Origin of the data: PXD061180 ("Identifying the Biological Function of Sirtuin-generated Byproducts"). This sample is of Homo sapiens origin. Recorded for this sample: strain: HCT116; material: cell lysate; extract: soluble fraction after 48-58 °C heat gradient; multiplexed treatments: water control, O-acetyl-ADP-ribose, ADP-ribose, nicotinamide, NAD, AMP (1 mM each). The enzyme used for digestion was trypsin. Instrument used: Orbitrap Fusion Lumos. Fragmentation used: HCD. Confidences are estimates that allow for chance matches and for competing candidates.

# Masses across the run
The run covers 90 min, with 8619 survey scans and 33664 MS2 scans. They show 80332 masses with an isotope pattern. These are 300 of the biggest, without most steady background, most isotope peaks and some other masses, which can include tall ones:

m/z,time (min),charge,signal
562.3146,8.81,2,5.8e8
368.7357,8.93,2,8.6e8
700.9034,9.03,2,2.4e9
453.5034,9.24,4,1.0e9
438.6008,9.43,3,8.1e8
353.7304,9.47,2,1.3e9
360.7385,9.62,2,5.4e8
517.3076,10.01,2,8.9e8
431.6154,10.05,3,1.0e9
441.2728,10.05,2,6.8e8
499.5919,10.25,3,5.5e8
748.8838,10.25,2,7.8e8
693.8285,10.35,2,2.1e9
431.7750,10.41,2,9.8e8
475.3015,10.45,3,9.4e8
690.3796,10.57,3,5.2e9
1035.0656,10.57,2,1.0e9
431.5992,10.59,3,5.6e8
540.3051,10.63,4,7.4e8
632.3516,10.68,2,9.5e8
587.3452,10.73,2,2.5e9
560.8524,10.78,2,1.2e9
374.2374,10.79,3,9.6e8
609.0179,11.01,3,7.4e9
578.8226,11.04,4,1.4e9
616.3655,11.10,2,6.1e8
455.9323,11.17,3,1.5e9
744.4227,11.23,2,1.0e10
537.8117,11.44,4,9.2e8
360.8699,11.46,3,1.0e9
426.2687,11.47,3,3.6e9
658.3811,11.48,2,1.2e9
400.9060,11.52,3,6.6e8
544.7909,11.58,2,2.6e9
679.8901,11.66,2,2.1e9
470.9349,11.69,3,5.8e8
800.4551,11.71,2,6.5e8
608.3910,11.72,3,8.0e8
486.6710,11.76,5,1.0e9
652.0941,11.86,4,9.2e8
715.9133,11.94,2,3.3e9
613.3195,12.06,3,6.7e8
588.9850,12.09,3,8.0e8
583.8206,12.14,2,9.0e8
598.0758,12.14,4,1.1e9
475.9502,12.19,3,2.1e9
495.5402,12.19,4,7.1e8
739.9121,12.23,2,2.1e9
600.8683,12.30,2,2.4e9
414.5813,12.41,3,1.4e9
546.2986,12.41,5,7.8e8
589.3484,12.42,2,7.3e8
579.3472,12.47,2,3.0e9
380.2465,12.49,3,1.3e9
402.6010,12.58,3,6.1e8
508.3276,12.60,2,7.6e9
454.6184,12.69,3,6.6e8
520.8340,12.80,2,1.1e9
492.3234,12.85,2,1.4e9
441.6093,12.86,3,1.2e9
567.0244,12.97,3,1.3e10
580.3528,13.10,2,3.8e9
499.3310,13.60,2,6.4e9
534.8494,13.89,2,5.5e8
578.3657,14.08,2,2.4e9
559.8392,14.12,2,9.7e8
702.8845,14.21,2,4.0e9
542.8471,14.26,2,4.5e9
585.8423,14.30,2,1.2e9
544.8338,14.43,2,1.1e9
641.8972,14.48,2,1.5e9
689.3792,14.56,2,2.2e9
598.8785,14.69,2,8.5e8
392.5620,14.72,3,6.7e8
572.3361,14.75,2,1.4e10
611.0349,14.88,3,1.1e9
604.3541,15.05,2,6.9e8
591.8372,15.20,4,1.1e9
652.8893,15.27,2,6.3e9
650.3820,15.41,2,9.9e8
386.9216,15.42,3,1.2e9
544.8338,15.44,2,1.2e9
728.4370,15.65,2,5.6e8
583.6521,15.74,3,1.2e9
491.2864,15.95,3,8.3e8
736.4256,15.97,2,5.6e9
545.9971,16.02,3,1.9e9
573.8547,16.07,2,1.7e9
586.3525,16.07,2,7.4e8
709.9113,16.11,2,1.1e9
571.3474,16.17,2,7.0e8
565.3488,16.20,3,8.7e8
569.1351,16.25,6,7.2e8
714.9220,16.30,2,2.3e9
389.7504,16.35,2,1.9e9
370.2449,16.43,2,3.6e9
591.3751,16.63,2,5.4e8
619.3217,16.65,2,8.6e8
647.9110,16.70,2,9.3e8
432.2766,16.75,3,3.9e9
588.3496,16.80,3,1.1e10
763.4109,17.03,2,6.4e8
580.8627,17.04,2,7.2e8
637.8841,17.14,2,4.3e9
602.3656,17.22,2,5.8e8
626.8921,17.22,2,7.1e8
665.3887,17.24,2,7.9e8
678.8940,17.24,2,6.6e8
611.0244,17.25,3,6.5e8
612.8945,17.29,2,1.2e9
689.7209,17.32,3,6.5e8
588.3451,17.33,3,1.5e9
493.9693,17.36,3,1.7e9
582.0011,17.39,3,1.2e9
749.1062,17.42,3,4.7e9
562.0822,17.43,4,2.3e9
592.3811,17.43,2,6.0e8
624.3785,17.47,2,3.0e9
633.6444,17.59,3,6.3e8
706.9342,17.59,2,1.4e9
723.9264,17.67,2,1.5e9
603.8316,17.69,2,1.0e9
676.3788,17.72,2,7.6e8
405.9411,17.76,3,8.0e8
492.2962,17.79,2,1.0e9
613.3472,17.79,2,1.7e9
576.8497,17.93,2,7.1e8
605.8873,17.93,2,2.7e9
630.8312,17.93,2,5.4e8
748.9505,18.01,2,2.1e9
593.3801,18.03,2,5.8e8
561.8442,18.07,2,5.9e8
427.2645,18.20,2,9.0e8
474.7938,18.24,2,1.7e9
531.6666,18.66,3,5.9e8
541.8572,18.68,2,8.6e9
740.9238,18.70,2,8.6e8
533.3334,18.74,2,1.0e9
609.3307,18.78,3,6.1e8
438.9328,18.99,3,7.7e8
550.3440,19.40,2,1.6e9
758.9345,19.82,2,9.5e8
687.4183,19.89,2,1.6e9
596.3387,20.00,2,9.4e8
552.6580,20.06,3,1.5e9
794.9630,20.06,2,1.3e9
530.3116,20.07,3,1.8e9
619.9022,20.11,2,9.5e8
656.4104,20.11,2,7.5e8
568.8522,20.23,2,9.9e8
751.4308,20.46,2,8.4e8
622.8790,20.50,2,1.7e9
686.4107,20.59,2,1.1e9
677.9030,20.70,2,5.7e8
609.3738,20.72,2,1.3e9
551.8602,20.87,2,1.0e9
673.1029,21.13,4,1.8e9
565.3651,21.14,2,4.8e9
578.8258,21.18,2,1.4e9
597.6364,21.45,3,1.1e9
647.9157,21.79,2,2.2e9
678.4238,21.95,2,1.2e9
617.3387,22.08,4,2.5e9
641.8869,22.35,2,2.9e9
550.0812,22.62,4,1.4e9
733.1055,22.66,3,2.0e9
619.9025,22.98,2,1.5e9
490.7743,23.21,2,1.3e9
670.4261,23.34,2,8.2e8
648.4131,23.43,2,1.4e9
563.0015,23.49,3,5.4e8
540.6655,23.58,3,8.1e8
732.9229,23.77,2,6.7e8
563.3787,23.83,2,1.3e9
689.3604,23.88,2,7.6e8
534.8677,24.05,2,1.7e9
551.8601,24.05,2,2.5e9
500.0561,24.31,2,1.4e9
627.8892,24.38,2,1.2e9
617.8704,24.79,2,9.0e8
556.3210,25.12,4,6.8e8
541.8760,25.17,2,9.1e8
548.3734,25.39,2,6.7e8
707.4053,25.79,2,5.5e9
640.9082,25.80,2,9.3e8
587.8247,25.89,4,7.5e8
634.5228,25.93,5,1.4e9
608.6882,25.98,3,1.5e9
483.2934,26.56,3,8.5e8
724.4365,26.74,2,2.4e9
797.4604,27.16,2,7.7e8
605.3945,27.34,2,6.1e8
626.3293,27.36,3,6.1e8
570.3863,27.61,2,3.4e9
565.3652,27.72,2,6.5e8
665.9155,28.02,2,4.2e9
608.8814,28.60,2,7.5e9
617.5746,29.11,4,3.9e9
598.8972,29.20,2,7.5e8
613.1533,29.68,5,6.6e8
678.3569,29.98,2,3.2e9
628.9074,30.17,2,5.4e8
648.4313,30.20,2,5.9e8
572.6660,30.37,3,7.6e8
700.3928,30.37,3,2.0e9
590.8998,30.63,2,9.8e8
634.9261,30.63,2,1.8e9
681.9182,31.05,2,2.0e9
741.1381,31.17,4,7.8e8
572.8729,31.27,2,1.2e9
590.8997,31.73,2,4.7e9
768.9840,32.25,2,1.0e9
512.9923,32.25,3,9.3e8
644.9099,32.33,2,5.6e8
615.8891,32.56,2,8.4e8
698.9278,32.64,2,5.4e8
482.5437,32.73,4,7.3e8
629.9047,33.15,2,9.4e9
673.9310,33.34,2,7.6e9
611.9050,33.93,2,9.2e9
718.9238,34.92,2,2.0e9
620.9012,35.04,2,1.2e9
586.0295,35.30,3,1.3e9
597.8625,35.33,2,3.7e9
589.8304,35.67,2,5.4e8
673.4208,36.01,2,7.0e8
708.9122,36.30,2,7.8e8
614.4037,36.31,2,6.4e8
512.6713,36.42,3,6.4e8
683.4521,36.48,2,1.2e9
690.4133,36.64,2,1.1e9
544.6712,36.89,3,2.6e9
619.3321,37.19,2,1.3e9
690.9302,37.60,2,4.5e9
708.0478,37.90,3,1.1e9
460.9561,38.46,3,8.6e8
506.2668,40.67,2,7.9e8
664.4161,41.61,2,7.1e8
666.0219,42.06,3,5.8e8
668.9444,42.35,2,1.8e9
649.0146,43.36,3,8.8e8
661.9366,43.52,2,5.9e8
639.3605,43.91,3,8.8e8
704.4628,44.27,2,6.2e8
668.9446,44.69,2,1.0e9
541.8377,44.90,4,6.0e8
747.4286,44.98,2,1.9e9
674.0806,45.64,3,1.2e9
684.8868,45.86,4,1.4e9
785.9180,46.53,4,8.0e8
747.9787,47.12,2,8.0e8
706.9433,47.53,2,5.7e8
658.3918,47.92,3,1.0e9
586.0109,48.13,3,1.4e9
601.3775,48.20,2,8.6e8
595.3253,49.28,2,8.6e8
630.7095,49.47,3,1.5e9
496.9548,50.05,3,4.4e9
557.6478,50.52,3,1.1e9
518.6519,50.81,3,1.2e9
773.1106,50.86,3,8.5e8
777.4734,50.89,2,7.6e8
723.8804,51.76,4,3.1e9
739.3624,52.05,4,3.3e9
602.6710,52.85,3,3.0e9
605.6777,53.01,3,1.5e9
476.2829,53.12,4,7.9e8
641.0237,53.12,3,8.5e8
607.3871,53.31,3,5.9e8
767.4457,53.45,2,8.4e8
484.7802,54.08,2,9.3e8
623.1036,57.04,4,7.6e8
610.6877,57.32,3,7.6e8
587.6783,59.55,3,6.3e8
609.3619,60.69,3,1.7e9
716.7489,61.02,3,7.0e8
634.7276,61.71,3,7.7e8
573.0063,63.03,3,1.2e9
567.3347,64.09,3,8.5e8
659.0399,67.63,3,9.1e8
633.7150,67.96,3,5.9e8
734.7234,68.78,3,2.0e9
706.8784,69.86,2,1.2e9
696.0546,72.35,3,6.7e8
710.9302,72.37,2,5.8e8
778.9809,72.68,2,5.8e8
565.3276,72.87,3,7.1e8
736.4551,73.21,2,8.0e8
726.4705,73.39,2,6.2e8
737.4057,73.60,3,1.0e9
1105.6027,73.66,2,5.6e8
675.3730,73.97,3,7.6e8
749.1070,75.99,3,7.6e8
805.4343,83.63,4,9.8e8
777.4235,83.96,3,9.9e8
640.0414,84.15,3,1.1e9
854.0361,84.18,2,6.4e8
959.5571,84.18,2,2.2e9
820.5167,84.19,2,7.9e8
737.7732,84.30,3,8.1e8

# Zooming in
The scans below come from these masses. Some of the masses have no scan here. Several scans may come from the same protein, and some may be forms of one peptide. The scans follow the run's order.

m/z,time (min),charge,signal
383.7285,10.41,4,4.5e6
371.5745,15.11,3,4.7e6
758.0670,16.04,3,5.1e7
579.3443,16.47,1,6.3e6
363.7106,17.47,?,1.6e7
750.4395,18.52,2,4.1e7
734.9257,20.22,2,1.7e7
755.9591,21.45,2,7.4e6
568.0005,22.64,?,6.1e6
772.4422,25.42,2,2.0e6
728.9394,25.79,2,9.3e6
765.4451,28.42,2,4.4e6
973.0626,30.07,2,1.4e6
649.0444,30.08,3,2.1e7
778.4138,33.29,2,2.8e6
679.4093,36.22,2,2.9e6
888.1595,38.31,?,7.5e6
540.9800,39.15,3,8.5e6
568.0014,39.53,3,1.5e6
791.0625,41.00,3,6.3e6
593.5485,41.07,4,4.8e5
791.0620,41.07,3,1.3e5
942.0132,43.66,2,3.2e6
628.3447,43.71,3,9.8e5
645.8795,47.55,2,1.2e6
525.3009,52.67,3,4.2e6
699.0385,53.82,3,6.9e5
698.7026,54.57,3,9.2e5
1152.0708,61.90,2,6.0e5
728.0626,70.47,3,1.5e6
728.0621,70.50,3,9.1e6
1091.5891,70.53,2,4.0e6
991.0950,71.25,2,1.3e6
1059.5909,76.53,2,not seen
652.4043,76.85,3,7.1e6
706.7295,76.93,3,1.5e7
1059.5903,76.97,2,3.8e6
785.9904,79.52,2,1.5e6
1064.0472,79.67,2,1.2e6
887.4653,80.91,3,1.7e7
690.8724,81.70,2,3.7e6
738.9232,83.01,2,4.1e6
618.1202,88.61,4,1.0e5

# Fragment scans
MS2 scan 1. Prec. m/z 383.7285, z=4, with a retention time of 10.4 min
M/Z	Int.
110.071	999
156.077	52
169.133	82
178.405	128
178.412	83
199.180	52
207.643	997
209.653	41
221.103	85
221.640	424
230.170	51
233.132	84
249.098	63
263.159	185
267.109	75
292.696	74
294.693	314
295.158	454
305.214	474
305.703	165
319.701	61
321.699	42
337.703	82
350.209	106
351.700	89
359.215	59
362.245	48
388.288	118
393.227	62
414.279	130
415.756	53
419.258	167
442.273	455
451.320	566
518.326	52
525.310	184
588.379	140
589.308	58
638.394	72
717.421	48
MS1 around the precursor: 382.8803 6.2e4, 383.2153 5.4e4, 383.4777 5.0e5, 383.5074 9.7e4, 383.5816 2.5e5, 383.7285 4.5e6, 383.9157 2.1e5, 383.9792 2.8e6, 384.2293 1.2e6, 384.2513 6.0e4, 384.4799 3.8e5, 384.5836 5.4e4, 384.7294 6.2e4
Top hit: (tmtpro)-HM(ox)LLEHK(tmtpro) (confidence 0.90) or (tmtpro)-HM(ox)IIEHK(tmtpro) (confidence 0.05)
Mass alone cannot separate the I and L versions.
Peak annotations for the leading candidate: {"Imm-H": 110.071, "y_1": 451.320, "cleaved tag": 305.214, "b_1": 442.273, "b_2^2": 295.158, "b_1^2": 221.640, "y_2^2": 294.693, "b_2-CH4SO": 525.310, "y_2": 588.379, "a_1": 414.279, "y_3-H2O^2": 350.209, "b_3^2": 351.700, "internal-EH": 267.109, "b_3-CH4SO": 638.394, "internal-EH-H2O": 249.098, "y_3^2": 359.215, "b_2": 589.308, "y_4^2": 415.756, "y_3": 717.421}

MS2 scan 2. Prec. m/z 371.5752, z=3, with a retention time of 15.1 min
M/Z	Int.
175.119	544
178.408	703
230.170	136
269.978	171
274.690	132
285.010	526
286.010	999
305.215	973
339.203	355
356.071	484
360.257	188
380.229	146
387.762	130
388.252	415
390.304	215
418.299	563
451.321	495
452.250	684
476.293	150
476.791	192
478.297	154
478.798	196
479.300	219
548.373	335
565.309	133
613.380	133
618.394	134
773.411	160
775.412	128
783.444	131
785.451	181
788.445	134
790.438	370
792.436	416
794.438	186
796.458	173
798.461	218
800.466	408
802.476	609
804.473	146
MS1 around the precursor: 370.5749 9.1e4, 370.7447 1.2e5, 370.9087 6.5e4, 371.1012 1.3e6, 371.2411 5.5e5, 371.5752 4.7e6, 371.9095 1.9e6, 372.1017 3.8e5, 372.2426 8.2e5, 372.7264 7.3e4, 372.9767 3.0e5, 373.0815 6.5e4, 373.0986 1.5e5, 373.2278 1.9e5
Top hit: not identified

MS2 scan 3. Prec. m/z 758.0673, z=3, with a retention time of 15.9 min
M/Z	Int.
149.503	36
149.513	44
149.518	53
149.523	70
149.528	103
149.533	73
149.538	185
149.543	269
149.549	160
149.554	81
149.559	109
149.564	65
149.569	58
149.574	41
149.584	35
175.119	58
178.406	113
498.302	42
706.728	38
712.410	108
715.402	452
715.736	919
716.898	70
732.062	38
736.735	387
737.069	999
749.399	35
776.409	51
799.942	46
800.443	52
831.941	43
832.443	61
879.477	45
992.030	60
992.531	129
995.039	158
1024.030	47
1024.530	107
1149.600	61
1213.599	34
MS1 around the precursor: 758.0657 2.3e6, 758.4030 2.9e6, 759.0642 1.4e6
Top hit: (tmtpro)-M(ox)GTPVPRPPQDM(ox)GQIGVR (confidence 0.60)
Peak annotations: {"p-CH4SO^3 M+1": 737.069, "p-CH4SO^3": 736.735, "y_7-CH4SO": 712.410, "y_15^2 M+1": 832.443, "y_11-CH4SO": 1149.600, "y_1": 175.119, "y_15-CH4SO^2 M+1": 800.443, "y_7": 776.409, "y_15-CH4SO^2": 799.942, "y_15^2": 831.941, "y_11": 1213.599}

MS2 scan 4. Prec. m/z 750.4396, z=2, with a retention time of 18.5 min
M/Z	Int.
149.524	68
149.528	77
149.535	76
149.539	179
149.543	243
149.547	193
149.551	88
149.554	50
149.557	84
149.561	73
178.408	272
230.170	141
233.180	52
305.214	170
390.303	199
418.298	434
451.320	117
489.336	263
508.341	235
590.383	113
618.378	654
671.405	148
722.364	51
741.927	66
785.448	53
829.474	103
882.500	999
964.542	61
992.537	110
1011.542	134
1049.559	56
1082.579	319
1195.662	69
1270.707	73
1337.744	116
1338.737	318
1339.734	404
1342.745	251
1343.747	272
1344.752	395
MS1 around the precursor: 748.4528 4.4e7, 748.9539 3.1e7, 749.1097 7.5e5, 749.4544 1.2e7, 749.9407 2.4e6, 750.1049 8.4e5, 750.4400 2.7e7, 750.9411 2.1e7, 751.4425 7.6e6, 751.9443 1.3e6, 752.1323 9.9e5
Top hit: (tmtpro)-IAEPNYGK(tmtpro) (confidence 0.99)
Peak annotations: {"y_5": 882.500, "b_3": 618.378, "b_1": 418.298, "y_7": 1082.579, "b_2": 489.336, "y_2": 508.341, "a_1": 390.303, "cleaved tag": 305.214, "y_3": 671.405, "y_6": 1011.542, "y_1": 451.320, "a_3": 590.383, "b_6": 992.537, "b_5": 829.474, "p-NH3^2": 741.927, "a_6": 964.542, "b_7": 1049.559, "y_4": 785.448}

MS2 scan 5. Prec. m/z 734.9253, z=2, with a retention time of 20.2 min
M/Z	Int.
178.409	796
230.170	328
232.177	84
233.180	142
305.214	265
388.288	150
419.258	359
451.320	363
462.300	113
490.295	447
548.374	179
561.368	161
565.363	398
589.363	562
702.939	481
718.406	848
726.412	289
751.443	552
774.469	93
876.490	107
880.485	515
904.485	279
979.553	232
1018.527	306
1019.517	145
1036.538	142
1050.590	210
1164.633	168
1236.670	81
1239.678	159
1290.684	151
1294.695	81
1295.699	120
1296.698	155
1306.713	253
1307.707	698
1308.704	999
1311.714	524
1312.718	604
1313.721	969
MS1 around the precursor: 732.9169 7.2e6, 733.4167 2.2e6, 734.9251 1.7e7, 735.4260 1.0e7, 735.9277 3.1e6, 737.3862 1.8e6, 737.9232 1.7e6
Top hit: (tmtpro)-NAVEWNK(tmtpro) (confidence 0.99)
Peak annotations: {"b_4": 718.406, "b_3": 589.363, "y_3": 751.443, "y_4": 880.485, "b_2": 490.295, "y_2": 565.363, "y_1": 451.320, "b_1": 419.258, "b_6": 1018.527, "p-NH3^2": 726.412, "b_5": 904.485, "cleaved tag": 305.214, "y_5": 979.553, "y_6": 1050.590, "a_3": 561.368, "a_2": 462.300, "a_5": 876.490}

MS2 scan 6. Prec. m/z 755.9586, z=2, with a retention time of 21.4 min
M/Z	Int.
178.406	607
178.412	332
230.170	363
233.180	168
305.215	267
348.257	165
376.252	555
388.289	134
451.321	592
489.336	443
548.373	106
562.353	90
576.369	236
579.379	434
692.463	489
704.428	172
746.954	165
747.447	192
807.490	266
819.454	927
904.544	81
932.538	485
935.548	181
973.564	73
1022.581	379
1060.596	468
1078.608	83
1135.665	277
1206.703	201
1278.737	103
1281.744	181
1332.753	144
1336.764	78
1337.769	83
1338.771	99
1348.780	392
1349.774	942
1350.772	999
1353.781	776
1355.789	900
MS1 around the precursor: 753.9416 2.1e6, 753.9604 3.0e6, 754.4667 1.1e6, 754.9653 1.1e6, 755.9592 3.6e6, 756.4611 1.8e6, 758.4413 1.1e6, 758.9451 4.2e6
Top hit: (tmtpro)-ALSQDIQK(tmtpro) (confidence 0.99)
Peak annotations: {"b_5": 819.454, "y_1": 451.321, "b_1": 376.252, "y_3": 692.463, "b_6": 932.538, "b_7": 1060.596, "b_2": 489.336, "y_2": 579.379, "y_6": 1022.581, "y_7": 1135.665, "cleaved tag": 305.215, "y_4": 807.490, "b_3": 576.369, "p-NH3^2": 747.447, "y_5": 935.548, "b_4": 704.428, "p-H2O^2": 746.954, "a_1": 348.257, "a_3": 548.373, "y_2-NH3": 562.353, "a_6": 904.544}

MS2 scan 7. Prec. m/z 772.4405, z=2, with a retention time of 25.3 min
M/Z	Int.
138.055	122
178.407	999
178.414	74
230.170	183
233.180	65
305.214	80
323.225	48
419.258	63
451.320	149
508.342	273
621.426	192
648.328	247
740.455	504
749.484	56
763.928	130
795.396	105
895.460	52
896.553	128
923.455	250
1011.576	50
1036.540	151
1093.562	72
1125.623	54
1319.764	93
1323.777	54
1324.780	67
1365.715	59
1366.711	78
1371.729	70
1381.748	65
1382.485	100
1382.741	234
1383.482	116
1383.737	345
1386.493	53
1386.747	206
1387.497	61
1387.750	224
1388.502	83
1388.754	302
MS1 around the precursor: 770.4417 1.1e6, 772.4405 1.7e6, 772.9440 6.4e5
Top hit: (tmtpro)-NNDFQLGK(tmtpro) (confidence 0.99)
Peak annotations: {"y_2": 508.342, "b_5": 923.455, "b_3": 648.328, "y_3": 621.426, "b_6": 1036.540, "y_1": 451.320, "p-NH3^2": 763.928, "y_5": 896.553, "b_4": 795.396, "cleaved tag": 305.214, "b_7": 1093.562, "b_1": 419.258, "y_4": 749.484, "y_7": 1125.623, "a_5": 895.460, "y_6": 1011.576}

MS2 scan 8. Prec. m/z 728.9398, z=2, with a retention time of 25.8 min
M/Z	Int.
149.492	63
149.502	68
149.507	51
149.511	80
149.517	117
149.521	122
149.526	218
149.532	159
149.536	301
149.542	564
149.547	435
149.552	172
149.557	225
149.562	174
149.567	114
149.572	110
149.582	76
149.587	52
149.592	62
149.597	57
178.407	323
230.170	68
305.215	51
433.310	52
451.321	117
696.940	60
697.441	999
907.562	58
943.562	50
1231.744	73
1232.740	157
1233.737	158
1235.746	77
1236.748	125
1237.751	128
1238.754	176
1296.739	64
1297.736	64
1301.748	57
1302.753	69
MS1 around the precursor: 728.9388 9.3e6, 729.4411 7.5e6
Top hit: unidentified

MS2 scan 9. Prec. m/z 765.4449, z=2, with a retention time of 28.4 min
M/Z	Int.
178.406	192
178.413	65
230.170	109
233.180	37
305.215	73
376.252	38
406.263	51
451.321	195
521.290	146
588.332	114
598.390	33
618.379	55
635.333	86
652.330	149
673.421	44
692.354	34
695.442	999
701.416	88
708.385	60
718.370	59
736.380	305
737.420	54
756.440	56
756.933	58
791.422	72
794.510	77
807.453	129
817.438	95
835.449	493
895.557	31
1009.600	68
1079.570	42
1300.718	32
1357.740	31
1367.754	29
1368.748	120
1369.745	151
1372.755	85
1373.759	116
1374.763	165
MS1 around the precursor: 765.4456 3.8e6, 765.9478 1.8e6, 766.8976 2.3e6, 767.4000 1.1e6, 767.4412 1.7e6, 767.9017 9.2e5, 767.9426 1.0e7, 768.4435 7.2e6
Top hit: (tmtpro)-TDNTVPFK(tmtpro) (confidence 0.99)
Peak annotations: {"y_3": 695.442, "b_5": 835.449, "b_4": 736.380, "y_1": 451.321, "b_2": 521.290, "a_5": 807.453, "b_5-H2O": 817.438, "b_3": 635.333, "y_4": 794.510, "cleaved tag": 305.215, "y_6": 1009.600, "a_4": 708.385, "b_4-H2O": 718.370, "p-NH3^2": 756.933, "p-H2O^2": 756.440, "b_1": 406.263, "b_7": 1079.570, "y_2": 598.390, "y_5": 895.557}

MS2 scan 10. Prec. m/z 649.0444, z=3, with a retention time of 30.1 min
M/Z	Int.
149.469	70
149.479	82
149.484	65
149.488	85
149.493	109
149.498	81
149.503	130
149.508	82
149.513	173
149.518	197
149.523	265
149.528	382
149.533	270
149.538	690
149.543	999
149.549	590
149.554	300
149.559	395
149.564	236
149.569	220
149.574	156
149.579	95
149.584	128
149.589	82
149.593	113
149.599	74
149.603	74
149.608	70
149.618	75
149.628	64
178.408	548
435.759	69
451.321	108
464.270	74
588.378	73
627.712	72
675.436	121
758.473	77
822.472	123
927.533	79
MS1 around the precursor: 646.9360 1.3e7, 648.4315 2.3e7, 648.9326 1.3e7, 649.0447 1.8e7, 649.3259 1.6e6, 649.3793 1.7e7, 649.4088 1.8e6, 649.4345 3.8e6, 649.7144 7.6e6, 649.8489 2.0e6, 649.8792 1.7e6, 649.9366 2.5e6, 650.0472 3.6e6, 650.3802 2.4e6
Top hit: (tmtpro)-ISLGM(ox)PVGPNAHK(tmtpro) (confidence 0.90)
Peak annotations: {"b_5": 822.472, "b_4": 675.436, "y_1": 451.321, "y_6": 927.533, "b_5-CH4SO": 758.473, "y_6^2": 464.270, "y_2": 588.378, "p-CH4SO^3": 627.712, "y_5^2": 435.759}

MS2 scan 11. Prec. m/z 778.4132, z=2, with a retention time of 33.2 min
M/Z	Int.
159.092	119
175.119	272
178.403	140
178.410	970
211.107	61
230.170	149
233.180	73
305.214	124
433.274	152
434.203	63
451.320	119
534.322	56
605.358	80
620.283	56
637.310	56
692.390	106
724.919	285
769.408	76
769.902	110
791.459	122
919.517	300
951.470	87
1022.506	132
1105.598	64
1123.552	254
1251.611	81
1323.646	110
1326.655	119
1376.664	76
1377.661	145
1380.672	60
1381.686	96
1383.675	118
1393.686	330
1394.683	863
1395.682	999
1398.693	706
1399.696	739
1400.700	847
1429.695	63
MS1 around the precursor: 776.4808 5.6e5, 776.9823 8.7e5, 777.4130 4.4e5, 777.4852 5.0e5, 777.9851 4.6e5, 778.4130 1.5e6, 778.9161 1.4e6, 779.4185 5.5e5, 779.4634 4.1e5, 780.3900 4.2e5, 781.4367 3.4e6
Top hit: (tmtpro)-QTASVQWFER (confidence 0.99)
Peak annotations: {"b_6": 919.517, "y_1": 175.119, "y_9": 1123.552, "b_1": 433.274, "y_8": 1022.506, "cleaved tag": 305.214, "b_5": 791.459, "Imm-W": 159.092, "p-NH3^2": 769.902, "b_4": 692.390, "y_7": 951.470, "b_3": 605.358, "p-H2O^2": 769.408, "b_7": 1105.598, "y_3-NH3": 434.203, "y_4": 637.310, "b_2": 534.322, "y_4-NH3": 620.283}

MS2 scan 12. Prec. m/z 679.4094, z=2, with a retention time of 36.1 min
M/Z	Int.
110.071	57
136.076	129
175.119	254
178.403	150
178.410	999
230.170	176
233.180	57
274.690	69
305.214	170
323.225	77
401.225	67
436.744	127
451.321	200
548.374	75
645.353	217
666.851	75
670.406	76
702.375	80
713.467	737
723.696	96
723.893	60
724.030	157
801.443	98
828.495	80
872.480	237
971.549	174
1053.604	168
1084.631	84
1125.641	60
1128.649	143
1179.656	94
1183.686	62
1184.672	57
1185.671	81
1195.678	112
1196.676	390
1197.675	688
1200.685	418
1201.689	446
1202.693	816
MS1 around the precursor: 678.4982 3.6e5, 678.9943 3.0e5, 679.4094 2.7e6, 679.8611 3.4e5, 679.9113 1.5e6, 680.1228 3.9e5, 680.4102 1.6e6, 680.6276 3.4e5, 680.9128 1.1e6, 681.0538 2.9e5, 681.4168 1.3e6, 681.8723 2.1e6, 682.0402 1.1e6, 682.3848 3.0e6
Top hit: (tmtpro)-PQDGVAVLVR (confidence 0.99)
Peak annotations: {"y_7": 713.467, "y_1": 175.119, "b_6": 872.480, "b_3": 645.353, "b_7": 971.549, "cleaved tag": 305.214, "b_5": 801.443, "b_8": 1084.631, "b_4": 702.375, "y_8": 828.495, "p-H2O^2": 670.406}

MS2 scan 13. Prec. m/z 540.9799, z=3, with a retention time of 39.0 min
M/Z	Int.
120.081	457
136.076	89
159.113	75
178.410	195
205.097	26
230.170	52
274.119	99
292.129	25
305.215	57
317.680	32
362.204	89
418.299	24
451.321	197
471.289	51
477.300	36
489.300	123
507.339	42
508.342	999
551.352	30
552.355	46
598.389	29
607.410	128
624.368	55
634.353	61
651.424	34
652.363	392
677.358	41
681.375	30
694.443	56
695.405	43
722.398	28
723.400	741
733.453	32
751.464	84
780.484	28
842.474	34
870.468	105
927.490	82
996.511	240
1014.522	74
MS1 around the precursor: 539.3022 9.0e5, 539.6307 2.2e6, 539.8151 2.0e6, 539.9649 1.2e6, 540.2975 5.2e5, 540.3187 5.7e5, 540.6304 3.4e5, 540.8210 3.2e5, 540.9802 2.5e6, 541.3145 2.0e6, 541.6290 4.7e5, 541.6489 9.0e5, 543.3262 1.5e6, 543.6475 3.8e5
Top hit: (tmtpro)-PSYAFGSVGK(tmtpro) (confidence 0.99)
Peak annotations: {"y_2": 508.342, "b_4": 723.400, "Imm-F": 120.081, "b_3": 652.363, "b_7-H2O": 996.511, "y_1": 451.321, "y_3": 607.410, "b_2": 489.300, "b_5": 870.468, "internal-FGS-H2O": 274.119, "Imm-Y": 136.076, "y_5": 751.464, "b_6": 927.490, "b_7": 1014.522, "b_3-H2O": 634.353, "cleaved tag": 305.215, "y_4": 694.443, "a_3": 624.368, "b_2-H2O": 471.289, "a_4": 695.405, "a_5": 842.474, "y_5-H2O": 733.453, "internal-FG": 205.097, "internal-FGS": 292.129}

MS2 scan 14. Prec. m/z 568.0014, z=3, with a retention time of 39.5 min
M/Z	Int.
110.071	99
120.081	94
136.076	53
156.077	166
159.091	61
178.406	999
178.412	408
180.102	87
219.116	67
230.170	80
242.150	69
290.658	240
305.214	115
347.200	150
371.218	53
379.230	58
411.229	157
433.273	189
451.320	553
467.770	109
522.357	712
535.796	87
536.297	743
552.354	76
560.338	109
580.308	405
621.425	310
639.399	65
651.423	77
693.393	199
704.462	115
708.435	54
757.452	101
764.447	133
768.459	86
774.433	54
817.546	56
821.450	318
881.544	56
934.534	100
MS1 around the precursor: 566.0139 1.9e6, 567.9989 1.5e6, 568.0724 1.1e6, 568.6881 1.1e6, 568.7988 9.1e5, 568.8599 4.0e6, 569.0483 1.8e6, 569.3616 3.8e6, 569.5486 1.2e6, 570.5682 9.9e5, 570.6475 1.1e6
Top hit: (tmtpro)-QM(ox)LQLM(ox)VAK(tmtpro) (confidence 0.99)
Peak annotations: {"y_2": 522.357, "y_1": 451.320, "b_2": 580.308, "b_4": 821.450, "y_3": 621.425, "b_3": 693.393, "b_1": 433.273, "cleaved tag": 305.214, "y_4-CH4SO": 704.462, "b_4-CH4SO": 757.452, "b_5": 934.534, "y_4": 768.459, "y_5-CH4SO": 817.546, "y_5": 881.544}

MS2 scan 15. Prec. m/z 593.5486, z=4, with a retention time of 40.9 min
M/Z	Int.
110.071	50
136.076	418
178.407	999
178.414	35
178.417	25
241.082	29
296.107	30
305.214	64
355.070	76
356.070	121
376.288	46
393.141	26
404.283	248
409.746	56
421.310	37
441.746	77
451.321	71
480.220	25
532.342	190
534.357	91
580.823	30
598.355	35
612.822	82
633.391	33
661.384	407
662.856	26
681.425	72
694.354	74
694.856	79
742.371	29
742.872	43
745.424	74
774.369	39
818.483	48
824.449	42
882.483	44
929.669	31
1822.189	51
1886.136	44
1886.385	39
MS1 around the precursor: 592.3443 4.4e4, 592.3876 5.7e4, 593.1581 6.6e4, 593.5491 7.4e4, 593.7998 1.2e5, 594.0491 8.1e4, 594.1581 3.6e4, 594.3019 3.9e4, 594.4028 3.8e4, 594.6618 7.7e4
Top hit: (tmtpro)-VQEYC(cam)YDNIHFM(ox)K(tmtpro) (confidence 0.99)
Peak annotations: {"Imm-Y": 136.076, "b_3": 661.384, "b_1": 404.283, "b_2": 532.342, "y_2-CH4SO": 534.357, "y_7^2": 612.822, "y_8^2 M+1": 694.856, "y_4^2": 441.746, "y_8^2": 694.354, "y_3": 745.424, "y_3-CH4SO": 681.425, "y_1": 451.321, "cleaved tag": 305.214, "y_4-CH4SO^2": 409.746, "Imm-H": 110.071, "y_4-CH4SO": 818.483, "a_1": 376.288, "y_4": 882.483, "y_9-CH4SO^2 M+1": 742.872, "b_4": 824.449, "y_9^2": 774.369, "y_2": 598.355, "a_3": 633.391, "y_7-CH4SO^2": 580.823, "y_9-CH4SO^2": 742.371, "internal-YDN": 393.141, "internal-DNIH": 480.220}

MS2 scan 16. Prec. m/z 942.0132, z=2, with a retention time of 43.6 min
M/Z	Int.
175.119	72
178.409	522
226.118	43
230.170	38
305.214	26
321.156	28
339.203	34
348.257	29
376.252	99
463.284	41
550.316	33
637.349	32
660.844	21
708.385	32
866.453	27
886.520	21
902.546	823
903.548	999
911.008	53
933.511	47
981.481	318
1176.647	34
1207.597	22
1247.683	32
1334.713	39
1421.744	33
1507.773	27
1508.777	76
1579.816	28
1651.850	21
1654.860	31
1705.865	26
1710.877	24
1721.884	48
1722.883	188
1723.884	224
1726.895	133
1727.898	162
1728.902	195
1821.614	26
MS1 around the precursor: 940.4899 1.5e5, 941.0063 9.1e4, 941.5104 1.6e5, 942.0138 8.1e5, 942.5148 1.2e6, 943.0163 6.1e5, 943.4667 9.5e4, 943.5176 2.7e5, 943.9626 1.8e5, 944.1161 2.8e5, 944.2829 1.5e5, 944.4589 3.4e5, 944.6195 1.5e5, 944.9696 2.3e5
Top hit: (tmtpro)-ASSSAGTDPQLLLYR (confidence 0.99)
Peak annotations: {"y_7": 902.546, "b_8": 981.481, "b_1": 376.252, "y_1": 175.119, "b_2": 463.284, "internal-PQL": 339.203, "b_3": 550.316, "b_4": 637.349, "b_5": 708.385, "a_1": 348.257, "y_2-NH3": 321.156, "b_7": 866.453, "y_14": 1507.773, "cleaved tag": 305.214}

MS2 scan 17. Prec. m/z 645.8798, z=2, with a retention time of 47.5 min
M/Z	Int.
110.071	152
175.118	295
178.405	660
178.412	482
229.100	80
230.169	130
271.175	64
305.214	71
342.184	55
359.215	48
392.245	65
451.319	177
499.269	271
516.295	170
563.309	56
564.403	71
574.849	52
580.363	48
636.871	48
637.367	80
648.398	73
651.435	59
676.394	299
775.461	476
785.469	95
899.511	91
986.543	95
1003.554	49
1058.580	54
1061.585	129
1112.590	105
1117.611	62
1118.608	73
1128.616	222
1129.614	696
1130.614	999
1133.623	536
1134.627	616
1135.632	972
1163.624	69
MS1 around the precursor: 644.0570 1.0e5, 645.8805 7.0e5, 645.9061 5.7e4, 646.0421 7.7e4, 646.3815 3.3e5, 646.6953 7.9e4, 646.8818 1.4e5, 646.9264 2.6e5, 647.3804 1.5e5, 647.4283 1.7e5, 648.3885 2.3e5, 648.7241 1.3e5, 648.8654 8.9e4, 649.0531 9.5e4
Top hit: (tmtpro)-SNGLVPMLR (confidence 0.99)
Peak annotations: {"b_5": 775.461, "b_4": 676.394, "y_1": 175.118, "y_4-NH3": 499.269, "y_4": 516.295, "y_7": 785.469, "y_8": 899.511, "p-NH3^2": 637.367, "a_4": 648.398, "cleaved tag": 305.214, "b_1": 392.245, "y_2-NH3": 271.175, "b_3": 563.309, "internal-PML": 342.184, "b_7": 1003.554, "p-H2O^2": 636.871}

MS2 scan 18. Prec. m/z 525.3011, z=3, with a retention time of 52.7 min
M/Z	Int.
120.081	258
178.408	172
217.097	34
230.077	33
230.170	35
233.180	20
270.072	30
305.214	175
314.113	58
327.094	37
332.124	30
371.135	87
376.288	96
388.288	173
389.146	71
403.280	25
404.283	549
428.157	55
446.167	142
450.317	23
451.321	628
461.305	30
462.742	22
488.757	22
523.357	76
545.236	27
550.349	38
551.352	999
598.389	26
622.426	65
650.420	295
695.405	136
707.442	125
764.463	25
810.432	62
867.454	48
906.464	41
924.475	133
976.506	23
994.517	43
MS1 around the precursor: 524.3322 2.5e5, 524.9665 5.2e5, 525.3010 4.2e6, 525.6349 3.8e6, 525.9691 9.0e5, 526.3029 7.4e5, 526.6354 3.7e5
Top hit: (tmtpro)-VFVGGDD(-h2o)FK(tmtpro) (confidence 0.85)
Peak annotations: {"b_2": 551.352, "y_1": 451.321, "b_1": 404.283, "b_3": 650.420, "Imm-F": 120.081, "cleaved tag": 305.214, "y_3": 695.405, "y_6": 924.475, "b_4": 707.442, "a_1": 376.288, "a_2": 523.357, "a_3": 622.426, "y_4": 810.432, "y_5": 867.454, "y_6-H2O": 906.464, "internal-GGDD(-h2o)": 327.094, "internal-GGD": 230.077, "internal-GDD(-h2o)": 270.072, "y_2": 598.389, "b_5": 764.463, "b_7": 976.506, "y_6^2": 462.742}

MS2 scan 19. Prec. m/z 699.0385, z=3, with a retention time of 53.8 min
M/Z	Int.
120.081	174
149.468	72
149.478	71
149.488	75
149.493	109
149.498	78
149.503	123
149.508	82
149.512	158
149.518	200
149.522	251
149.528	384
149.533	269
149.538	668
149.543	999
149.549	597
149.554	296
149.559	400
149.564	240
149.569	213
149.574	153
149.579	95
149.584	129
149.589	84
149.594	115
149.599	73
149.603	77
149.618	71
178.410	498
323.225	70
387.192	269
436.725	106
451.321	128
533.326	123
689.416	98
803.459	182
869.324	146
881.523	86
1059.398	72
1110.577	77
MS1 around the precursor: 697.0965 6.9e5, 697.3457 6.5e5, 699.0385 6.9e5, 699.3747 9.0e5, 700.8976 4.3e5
Top hit: (tmtpro)-SEHDVLFQVTQFPSR isolated at M+1 (confidence 0.35)
Peak annotations: {"b_4^2": 387.192, "Imm-F": 120.081, "b_5^2": 436.725}

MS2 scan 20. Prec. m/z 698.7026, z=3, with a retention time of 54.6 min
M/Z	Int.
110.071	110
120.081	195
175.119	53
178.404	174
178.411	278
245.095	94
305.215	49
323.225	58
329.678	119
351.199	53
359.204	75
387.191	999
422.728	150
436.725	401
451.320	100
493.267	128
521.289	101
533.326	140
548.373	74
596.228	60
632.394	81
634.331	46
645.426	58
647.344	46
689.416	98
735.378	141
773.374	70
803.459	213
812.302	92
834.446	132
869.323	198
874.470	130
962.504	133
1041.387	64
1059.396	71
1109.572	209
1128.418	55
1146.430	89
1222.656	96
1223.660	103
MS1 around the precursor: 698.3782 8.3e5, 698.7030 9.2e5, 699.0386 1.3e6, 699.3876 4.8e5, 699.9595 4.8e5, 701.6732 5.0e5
Top hit: (tmtpro)-SEHDVLFQVTQFPSR (confidence 0.99)
Peak annotations: {"b_4^2": 387.191, "b_5^2": 436.725, "y_9": 1109.572, "Imm-F": 120.081, "y_6": 735.378, "y_8": 962.504, "y_7": 834.446, "b_6^2": 493.267, "b_3^2": 329.678, "Imm-H": 110.071, "y_10 M+1": 1223.660, "b_2": 521.289, "y_10": 1222.656, "y_3": 359.204, "b_4": 773.374, "y_1": 175.119, "cleaved tag": 305.215, "y_5": 634.331}

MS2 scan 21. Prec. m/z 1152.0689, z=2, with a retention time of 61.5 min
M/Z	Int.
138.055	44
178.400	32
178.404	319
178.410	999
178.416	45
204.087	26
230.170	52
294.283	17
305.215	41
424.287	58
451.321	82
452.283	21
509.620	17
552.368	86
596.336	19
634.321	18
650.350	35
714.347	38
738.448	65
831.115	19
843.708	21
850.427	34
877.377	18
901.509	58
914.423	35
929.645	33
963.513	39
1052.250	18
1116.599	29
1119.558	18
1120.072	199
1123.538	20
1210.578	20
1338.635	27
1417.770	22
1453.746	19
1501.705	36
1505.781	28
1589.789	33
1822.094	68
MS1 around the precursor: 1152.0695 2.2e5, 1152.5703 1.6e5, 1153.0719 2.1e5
Top hit: (tmtpro)-FM(ox)DAELC(cam)SQYWTK(tmtpro) (confidence 0.99)
Peak annotations: {"p-CH4SO^2": 1120.072, "y_2": 552.368, "y_1": 451.321, "y_3": 738.448, "a_1": 424.287, "y_4": 901.509, "cleaved tag": 305.215, "b_6-CH4SO": 963.513, "b_3": 714.347, "b_3-CH4SO": 650.350, "b_5": 914.423, "b_5-CH4SO": 850.427, "y_10": 1589.789, "y_6": 1116.599, "b_9-CH4SO": 1338.635, "b_1": 452.283, "b_7-CH4SO": 1123.538, "b_8-CH4SO": 1210.578}

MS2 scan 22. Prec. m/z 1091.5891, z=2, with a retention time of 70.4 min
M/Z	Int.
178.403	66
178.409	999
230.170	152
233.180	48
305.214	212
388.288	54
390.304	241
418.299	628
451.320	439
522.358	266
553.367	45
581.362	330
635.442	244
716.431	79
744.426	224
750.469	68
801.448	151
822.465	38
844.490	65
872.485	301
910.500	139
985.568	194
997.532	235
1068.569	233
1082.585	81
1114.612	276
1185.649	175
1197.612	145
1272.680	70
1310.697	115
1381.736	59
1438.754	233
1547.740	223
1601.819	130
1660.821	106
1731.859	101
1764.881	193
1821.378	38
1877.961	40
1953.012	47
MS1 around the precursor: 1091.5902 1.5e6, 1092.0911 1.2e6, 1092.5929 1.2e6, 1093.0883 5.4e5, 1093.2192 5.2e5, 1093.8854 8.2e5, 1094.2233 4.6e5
Top hit: (tmtpro)-IYYGALEASC(cam)DLAK(tmtpro) (confidence 0.99)
Peak annotations: {"b_1": 418.299, "y_1": 451.320, "b_2": 581.362, "b_5": 872.485, "b_7": 1114.612, "y_2": 522.358, "y_3": 635.442, "a_1": 390.304, "y_6": 997.532, "y_7": 1068.569, "y_11": 1438.754, "b_3": 744.426, "b_11": 1547.740, "cleaved tag": 305.214, "b_6": 985.568, "y_13": 1764.881, "b_8": 1185.649, "b_4": 801.448, "y_8": 1197.612, "y_5": 910.500, "y_12": 1601.819, "y_9": 1310.697, "b_12": 1660.821, "b_13": 1731.859, "p-H2O^2": 1082.585, "a_3": 716.431, "b_9": 1272.680, "y_4": 750.469, "a_5": 844.490, "y_10": 1381.736, "a_2": 553.367}

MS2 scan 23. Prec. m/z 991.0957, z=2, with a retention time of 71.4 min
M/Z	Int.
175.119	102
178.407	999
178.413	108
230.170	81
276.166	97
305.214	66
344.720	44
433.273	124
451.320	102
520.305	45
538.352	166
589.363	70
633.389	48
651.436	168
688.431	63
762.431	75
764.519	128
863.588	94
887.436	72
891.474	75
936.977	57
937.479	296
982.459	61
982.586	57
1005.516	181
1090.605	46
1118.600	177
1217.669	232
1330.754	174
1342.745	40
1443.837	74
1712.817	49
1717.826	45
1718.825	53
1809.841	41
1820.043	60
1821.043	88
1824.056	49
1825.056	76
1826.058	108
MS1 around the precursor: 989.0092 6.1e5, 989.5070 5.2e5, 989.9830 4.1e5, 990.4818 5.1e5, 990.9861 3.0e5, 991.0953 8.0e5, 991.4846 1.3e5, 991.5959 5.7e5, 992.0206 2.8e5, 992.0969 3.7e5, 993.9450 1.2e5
Top hit: (tmtpro)-QSLEENIVILSK(tmtpro) (confidence 0.99)
Peak annotations: {"b_8": 1217.669, "b_6": 1005.516, "b_7": 1118.600, "b_9": 1330.754, "y_3": 651.436, "y_2": 538.352, "y_4": 764.519, "b_1": 433.273, "y_1": 451.320, "y_5": 863.588, "b_5": 891.474, "b_4": 762.431, "b_10": 1443.837, "cleaved tag": 305.214, "p-NH3^2": 982.586, "b_3": 633.389, "a_7": 1090.605, "b_2": 520.305}

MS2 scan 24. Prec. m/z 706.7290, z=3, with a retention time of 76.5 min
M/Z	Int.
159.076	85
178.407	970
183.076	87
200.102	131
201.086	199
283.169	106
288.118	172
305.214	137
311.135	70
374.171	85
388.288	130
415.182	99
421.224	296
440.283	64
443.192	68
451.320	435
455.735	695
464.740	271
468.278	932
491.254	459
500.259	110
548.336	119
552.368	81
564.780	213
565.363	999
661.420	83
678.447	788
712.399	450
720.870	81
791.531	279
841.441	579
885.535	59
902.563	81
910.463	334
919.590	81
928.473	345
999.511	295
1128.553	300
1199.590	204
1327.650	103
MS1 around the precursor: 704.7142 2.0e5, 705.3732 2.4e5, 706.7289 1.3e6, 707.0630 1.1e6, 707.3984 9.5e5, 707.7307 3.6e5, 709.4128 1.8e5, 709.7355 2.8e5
Top hit: (tmtpro)-YPFESAEAQLLNK(tmtpro) (confidence 0.99)
Peak annotations: {"y_2": 565.363, "b_1": 468.278, "y_3": 678.447, "b_4": 841.441, "b_3": 712.399, "y_1": 451.320, "b_5": 928.473, "b_5-H2O": 910.463, "b_7": 1128.553, "b_6": 999.511, "y_4": 791.531, "b_8": 1199.590, "internal-AE": 201.086, "internal-ESA": 288.118, "cleaved tag": 305.214, "internal-AQ": 200.102, "y_2-NH3": 548.336, "b_9": 1327.650, "internal-AE-H2O": 183.076, "internal-PFE": 374.171, "internal-SA": 159.076, "y_3-NH3": 661.420, "y_5-NH3": 902.563, "y_5": 919.590, "a_1": 440.283}

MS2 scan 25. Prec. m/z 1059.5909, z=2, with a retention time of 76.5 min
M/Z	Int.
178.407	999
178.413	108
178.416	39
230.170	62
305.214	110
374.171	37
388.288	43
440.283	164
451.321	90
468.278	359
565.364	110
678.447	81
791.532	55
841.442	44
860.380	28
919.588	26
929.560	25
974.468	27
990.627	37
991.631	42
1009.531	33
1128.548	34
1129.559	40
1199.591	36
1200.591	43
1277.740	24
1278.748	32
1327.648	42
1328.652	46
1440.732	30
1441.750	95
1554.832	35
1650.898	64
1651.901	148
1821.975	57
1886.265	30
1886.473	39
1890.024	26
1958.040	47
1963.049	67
The same neutral mass as scan 24, in a different charge state and at about the same time. Shared peaks include that scan's b_7, b_8, b_9, y_1, y_2, y_3, y_4 and y_5.
Top hit: (tmtpro)-YPFESAEAQLLNK(tmtpro) (confidence 0.99)
Peak annotations: {"b_1": 468.278, "a_1": 440.283, "y_2": 565.364, "cleaved tag": 305.214, "y_1": 451.321, "y_3": 678.447, "y_12": 1650.898, "y_4": 791.532, "b_9 M+1": 1328.652, "b_4": 841.442, "b_8 M+1": 1200.591, "y_6 M+1": 991.631, "b_9": 1327.648, "b_7 M+1": 1129.559, "internal-PFE": 374.171, "y_6": 990.627, "b_8": 1199.591, "b_7": 1128.548, "y_9 M+1": 1278.748, "b_10": 1440.732, "y_5": 919.588, "y_9": 1277.740}

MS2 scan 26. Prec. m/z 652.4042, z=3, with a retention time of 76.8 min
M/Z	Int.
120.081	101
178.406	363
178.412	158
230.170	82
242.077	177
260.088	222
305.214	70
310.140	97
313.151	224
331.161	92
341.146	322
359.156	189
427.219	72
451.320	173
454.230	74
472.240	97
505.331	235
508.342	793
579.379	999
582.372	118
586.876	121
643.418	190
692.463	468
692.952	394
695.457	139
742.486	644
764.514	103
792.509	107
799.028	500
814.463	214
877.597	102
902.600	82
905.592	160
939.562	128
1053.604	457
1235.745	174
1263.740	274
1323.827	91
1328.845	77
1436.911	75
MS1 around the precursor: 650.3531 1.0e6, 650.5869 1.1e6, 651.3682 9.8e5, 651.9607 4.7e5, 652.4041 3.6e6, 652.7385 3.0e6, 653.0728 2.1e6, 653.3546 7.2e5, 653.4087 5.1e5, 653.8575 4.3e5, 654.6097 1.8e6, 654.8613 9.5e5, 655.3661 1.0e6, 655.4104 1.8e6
Top hit: GDSVIVVLRNPLIAGK(tmtpro) (confidence 0.99)
Peak annotations: {"y_3": 579.379, "y_2": 508.342, "y_11^2": 742.486, "y_12^2": 799.028, "y_4": 692.463, "b_10": 1053.604, "y_10^2": 692.952, "b_4-H2O": 341.146, "b_12": 1263.740, "b_3": 260.088, "y_9^2": 643.418, "b_4": 359.156, "b_3-H2O": 242.077, "a_12": 1235.745, "y_1": 451.320, "b_9": 939.562, "y_8^2": 586.876, "b_5": 472.240, "a_4": 331.161, "y_6": 902.600, "b_5-H2O": 454.230, "cleaved tag": 305.214}

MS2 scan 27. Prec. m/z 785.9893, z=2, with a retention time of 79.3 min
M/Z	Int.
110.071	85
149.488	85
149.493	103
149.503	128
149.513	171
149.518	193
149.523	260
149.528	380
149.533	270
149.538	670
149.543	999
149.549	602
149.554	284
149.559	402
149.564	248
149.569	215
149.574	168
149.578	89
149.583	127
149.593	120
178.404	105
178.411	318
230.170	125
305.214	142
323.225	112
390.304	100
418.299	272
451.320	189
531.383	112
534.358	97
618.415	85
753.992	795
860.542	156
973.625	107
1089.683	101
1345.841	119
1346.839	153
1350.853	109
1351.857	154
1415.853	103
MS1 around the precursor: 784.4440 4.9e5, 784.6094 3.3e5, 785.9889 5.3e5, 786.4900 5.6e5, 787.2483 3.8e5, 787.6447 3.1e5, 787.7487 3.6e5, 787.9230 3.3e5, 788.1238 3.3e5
Top hit: (tmtpro)-ILSLELM(ox)K(tmtpro) (confidence 0.90)
Peak annotations: {"p-CH4SO^2": 753.992, "b_1": 418.299, "y_1": 451.320, "b_5": 860.542, "cleaved tag": 305.214, "b_2": 531.383, "b_6": 973.625, "y_7-CH4SO": 1089.683, "a_1": 390.304, "y_2-CH4SO": 534.358, "b_3": 618.415}

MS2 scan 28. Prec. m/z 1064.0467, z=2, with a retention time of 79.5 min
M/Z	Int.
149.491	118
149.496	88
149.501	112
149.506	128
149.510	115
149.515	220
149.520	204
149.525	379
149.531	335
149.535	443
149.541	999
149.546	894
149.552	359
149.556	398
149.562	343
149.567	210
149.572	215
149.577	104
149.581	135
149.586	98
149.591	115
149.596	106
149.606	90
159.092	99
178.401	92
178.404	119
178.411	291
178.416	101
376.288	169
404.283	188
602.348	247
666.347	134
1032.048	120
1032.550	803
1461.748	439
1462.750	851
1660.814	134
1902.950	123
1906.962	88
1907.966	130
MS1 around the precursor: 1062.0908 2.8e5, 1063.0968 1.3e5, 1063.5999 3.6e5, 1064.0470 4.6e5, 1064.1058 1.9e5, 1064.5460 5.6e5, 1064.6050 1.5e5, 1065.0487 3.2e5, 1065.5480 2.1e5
Top hit: (tmtpro)-VM(ox)DPLQTASVQWFER (confidence 0.50)
Peak annotations: {"y_12": 1461.748, "b_3-CH4SO": 602.348, "b_1": 404.283, "a_1": 376.288, "b_3": 666.347, "p-CH4SO^2": 1032.048, "Imm-W": 159.092}

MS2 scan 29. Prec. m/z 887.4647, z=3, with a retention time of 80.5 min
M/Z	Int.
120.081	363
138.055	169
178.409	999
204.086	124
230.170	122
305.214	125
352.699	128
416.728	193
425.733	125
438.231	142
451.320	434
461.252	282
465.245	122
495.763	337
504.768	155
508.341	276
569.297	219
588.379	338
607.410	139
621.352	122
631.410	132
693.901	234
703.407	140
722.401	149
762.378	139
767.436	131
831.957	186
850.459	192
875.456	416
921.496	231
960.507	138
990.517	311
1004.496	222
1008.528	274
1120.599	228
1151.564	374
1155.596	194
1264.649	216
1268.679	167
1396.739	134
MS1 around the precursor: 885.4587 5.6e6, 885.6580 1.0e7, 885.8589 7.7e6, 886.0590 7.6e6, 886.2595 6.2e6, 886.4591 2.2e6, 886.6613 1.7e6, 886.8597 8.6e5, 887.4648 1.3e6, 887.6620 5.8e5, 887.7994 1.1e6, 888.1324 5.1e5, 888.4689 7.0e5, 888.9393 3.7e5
Top hit: (tmtpro)-GTTGTQASFLQLFEGDDHK(tmtpro) (confidence 0.99)
Peak annotations: {"y_1": 451.320, "y_5": 875.456, "y_7": 1151.564, "Imm-F": 120.081, "y_2": 588.379, "b_8-H2O": 990.517, "b_8": 1008.528, "b_7": 921.496, "y_6": 1004.496, "y_8": 1264.649, "b_9": 1155.596, "b_6": 850.459, "b_10": 1268.679, "b_5": 722.401, "y_5^2": 438.231, "y_3": 703.407, "b_11": 1396.739, "cleaved tag": 305.214, "b_4": 621.352}

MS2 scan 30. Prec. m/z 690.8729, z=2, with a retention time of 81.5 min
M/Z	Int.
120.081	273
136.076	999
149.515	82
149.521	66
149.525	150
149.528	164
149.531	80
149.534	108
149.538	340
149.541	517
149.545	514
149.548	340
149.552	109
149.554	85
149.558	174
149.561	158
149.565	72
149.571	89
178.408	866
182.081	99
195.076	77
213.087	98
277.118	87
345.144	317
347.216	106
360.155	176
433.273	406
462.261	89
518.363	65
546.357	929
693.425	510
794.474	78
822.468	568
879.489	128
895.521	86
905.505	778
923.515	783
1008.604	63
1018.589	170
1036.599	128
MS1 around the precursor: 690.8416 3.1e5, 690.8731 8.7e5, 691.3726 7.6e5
Top hit: (tmtpro)-QIFETIYY (confidence 0.99)
Peak annotations: {"Imm-Y": 136.076, "b_2": 546.357, "b_5": 923.515, "b_5-H2O": 905.505, "b_4": 822.468, "b_3": 693.425, "b_1": 433.273, "y_2": 345.144, "Imm-F": 120.081, "b_6-H2O": 1018.589, "b_6": 1036.599, "y_1": 182.081, "internal-FE": 277.118, "a_5": 895.521, "a_4": 794.474, "a_2": 518.363, "a_6": 1008.604}

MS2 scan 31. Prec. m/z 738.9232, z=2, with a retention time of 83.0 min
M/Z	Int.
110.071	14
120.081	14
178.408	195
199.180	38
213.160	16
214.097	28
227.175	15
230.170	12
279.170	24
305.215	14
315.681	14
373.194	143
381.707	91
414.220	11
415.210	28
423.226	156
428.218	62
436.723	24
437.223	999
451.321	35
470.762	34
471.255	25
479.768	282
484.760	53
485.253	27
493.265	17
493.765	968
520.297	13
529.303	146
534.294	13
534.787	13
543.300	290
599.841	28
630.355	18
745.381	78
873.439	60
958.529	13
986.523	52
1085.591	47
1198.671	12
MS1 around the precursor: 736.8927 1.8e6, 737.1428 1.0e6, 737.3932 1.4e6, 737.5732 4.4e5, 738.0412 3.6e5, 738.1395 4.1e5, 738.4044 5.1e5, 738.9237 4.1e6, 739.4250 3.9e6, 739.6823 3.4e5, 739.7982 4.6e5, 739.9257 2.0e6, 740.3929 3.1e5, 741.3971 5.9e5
Top hit: (tmtpro)-SHTDQLVLIF (confidence 0.95)
Peak annotations: {"b_5^2": 437.223, "b_6^2": 493.765, "b_7^2": 543.300, "b_2": 529.303, "b_4": 745.381, "b_5-H2O^2": 428.218, "b_5": 873.439, "b_6-H2O^2": 484.760, "b_6": 986.523, "b_7": 1085.591, "internal-LI-CO": 199.180, "b_8^2": 599.841, "b_6-NH3^2": 485.253, "y_2": 279.170, "b_3": 630.355, "internal-LV": 213.160, "internal-LI": 227.175, "cleaved tag": 305.215, "Imm-F": 120.081, "Imm-H": 110.071, "a_6": 958.529, "b_7-NH3^2": 534.787, "b_7-H2O^2": 534.294, "b_8": 1198.671}

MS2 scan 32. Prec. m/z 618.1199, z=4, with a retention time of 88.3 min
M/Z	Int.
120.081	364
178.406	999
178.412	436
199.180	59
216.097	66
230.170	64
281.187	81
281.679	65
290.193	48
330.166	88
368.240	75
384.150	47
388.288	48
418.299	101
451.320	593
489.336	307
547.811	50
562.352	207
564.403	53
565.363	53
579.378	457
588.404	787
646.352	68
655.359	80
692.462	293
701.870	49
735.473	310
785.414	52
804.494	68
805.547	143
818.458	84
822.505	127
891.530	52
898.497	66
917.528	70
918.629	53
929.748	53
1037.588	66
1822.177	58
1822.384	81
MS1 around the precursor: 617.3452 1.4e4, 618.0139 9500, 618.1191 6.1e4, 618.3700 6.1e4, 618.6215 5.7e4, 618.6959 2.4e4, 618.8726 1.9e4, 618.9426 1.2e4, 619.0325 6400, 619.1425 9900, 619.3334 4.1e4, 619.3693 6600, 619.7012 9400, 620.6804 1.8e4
Top hit: (tmtpro)-LAVFSSQGQSELILLQK(tmtpro) (confidence 0.99)
Peak annotations: {"b_3": 588.404, "y_1": 451.320, "y_2": 579.378, "Imm-F": 120.081, "b_4": 735.473, "b_2": 489.336, "y_3": 692.462, "y_2-NH3": 562.352, "y_4": 805.547, "b_5": 822.505, "b_1": 418.299, "internal-SEL": 330.166, "b_5-H2O": 804.494, "internal-SQ": 216.097, "b_7": 1037.588, "y_2-NH3^2": 281.679, "y_5": 918.629, "b_6-H2O": 891.530, "y_2^2": 290.193}

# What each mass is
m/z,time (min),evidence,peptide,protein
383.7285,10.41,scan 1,(tmtpro)-HM(ox)LLEHK(tmtpro),ISYNA1 (or a close relative)
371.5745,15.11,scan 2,unknown,-
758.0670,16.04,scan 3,(tmtpro)-M(ox)GTPVPRPPQDM(ox)GQIGVR (uncertain),"SF3B2, if the peptide is right"
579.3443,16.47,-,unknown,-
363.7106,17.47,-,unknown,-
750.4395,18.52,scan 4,(tmtpro)-IAEPNYGK(tmtpro),RRM1
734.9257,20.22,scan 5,(tmtpro)-NAVEWNK(tmtpro),BZW2
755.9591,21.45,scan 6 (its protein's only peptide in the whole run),(tmtpro)-ALSQDIQK(tmtpro),CAPRIN1 (rests on one peptide)
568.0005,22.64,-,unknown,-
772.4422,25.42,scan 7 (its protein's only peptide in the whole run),(tmtpro)-NNDFQLGK(tmtpro),ING3 (rests on one peptide)
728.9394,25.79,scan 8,unknown,-
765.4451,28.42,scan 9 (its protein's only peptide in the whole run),(tmtpro)-TDNTVPFK(tmtpro),PAXBP1 (rests on one peptide)
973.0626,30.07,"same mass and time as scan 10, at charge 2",(tmtpro)-ISLGM(ox)PVGPNAHK(tmtpro),SF3B2
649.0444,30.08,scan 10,(tmtpro)-ISLGM(ox)PVGPNAHK(tmtpro),SF3B2
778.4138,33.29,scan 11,(tmtpro)-QTASVQWFER,ADSL
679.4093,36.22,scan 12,(tmtpro)-PQDGVAVLVR,MYO1C
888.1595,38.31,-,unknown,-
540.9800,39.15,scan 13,(tmtpro)-PSYAFGSVGK(tmtpro),FKBP4
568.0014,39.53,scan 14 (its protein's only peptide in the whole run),(tmtpro)-QM(ox)LQLM(ox)VAK(tmtpro),SIKE1 (rests on one peptide)
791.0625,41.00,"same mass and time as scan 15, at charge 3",(tmtpro)-VQEYC(cam)YDNIHFM(ox)K(tmtpro),BZW2
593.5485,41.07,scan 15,(tmtpro)-VQEYC(cam)YDNIHFM(ox)K(tmtpro),BZW2
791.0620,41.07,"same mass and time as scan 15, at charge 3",(tmtpro)-VQEYC(cam)YDNIHFM(ox)K(tmtpro),BZW2
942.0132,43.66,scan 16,(tmtpro)-ASSSAGTDPQLLLYR,CSPG4
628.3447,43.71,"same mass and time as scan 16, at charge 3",(tmtpro)-ASSSAGTDPQLLLYR,CSPG4
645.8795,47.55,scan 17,(tmtpro)-SNGLVPMLR,RRM1
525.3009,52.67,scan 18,(tmtpro)-VFVGGDD(-h2o)FK(tmtpro),ISYNA1
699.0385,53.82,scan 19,(tmtpro)-SEHDVLFQVTQFPSR isolated at M+1 (only a guess),"CSPG4, if the peptide is right"
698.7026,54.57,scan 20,(tmtpro)-SEHDVLFQVTQFPSR,CSPG4
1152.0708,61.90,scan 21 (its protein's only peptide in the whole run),(tmtpro)-FM(ox)DAELC(cam)SQYWTK(tmtpro),MGME1 (rests on one peptide)
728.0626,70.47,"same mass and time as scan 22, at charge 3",(tmtpro)-IYYGALEASC(cam)DLAK(tmtpro),RRM1
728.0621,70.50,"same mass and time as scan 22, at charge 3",(tmtpro)-IYYGALEASC(cam)DLAK(tmtpro),RRM1
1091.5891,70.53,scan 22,(tmtpro)-IYYGALEASC(cam)DLAK(tmtpro),RRM1
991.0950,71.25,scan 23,(tmtpro)-QSLEENIVILSK(tmtpro),HMMR
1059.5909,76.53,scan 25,(tmtpro)-YPFESAEAQLLNK(tmtpro),RRM1
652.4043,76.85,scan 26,GDSVIVVLRNPLIAGK(tmtpro),SNRPD2
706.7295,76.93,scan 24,(tmtpro)-YPFESAEAQLLNK(tmtpro),RRM1
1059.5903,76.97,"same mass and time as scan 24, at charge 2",(tmtpro)-YPFESAEAQLLNK(tmtpro),RRM1
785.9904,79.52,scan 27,(tmtpro)-ILSLELM(ox)K(tmtpro),HMMR
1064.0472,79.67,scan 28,(tmtpro)-VM(ox)DPLQTASVQWFER (only a guess),"ADSL, if the peptide is right"
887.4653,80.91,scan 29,(tmtpro)-GTTGTQASFLQLFEGDDHK(tmtpro),ADSL
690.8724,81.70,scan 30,(tmtpro)-QIFETIYY,RRM1
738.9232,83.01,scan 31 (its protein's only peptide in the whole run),(tmtpro)-SHTDQLVLIF,UBQLN1 (rests on one peptide)
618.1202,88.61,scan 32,(tmtpro)-LAVFSSQGQSELILLQK(tmtpro),BZW2

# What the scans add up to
- Scans 1 and 18: 2 peptides of Inositol-3-phosphate synthase 1 (ISYNA1, Q9NPH2). These scans cover residues 297-305 and 501-507 of its 558 residues. 1 of the peptides could also come from a close relative.
- Scans 4, 17, 22, 24, 25 and 30: 5 peptides of Ribonucleoside-diphosphate reductase large subunit (RRM1, P23921). These scans cover residues 269-277, 517-548 and 712-719 of its 792 residues.
- Scans 5, 15 and 32: 3 peptides of eIF5-mimic protein 1 (BZW2, Q9Y6E2). These scans cover residues 303-309 and 329-358 of its 419 residues.
- Scans 11 and 29: 2 peptides of Adenylosuccinate lyase (ADSL, P30566). These scans cover residues 200-218 and 320-329 of its 484 residues. Scan 28 may belong here too.
- Scans 16 and 20: 2 peptides of Chondroitin sulfate proteoglycan 4 (CSPG4, Q6UVK1). These scans cover residues 1607-1621 and 1743-1757 of its 2322 residues. Scan 19 may belong here too.
- Scans 23 and 27: 2 peptides of Hyaluronan mediated motility receptor (HMMR, O75330). These scans cover residues 165-172 and 273-284 of its 724 residues.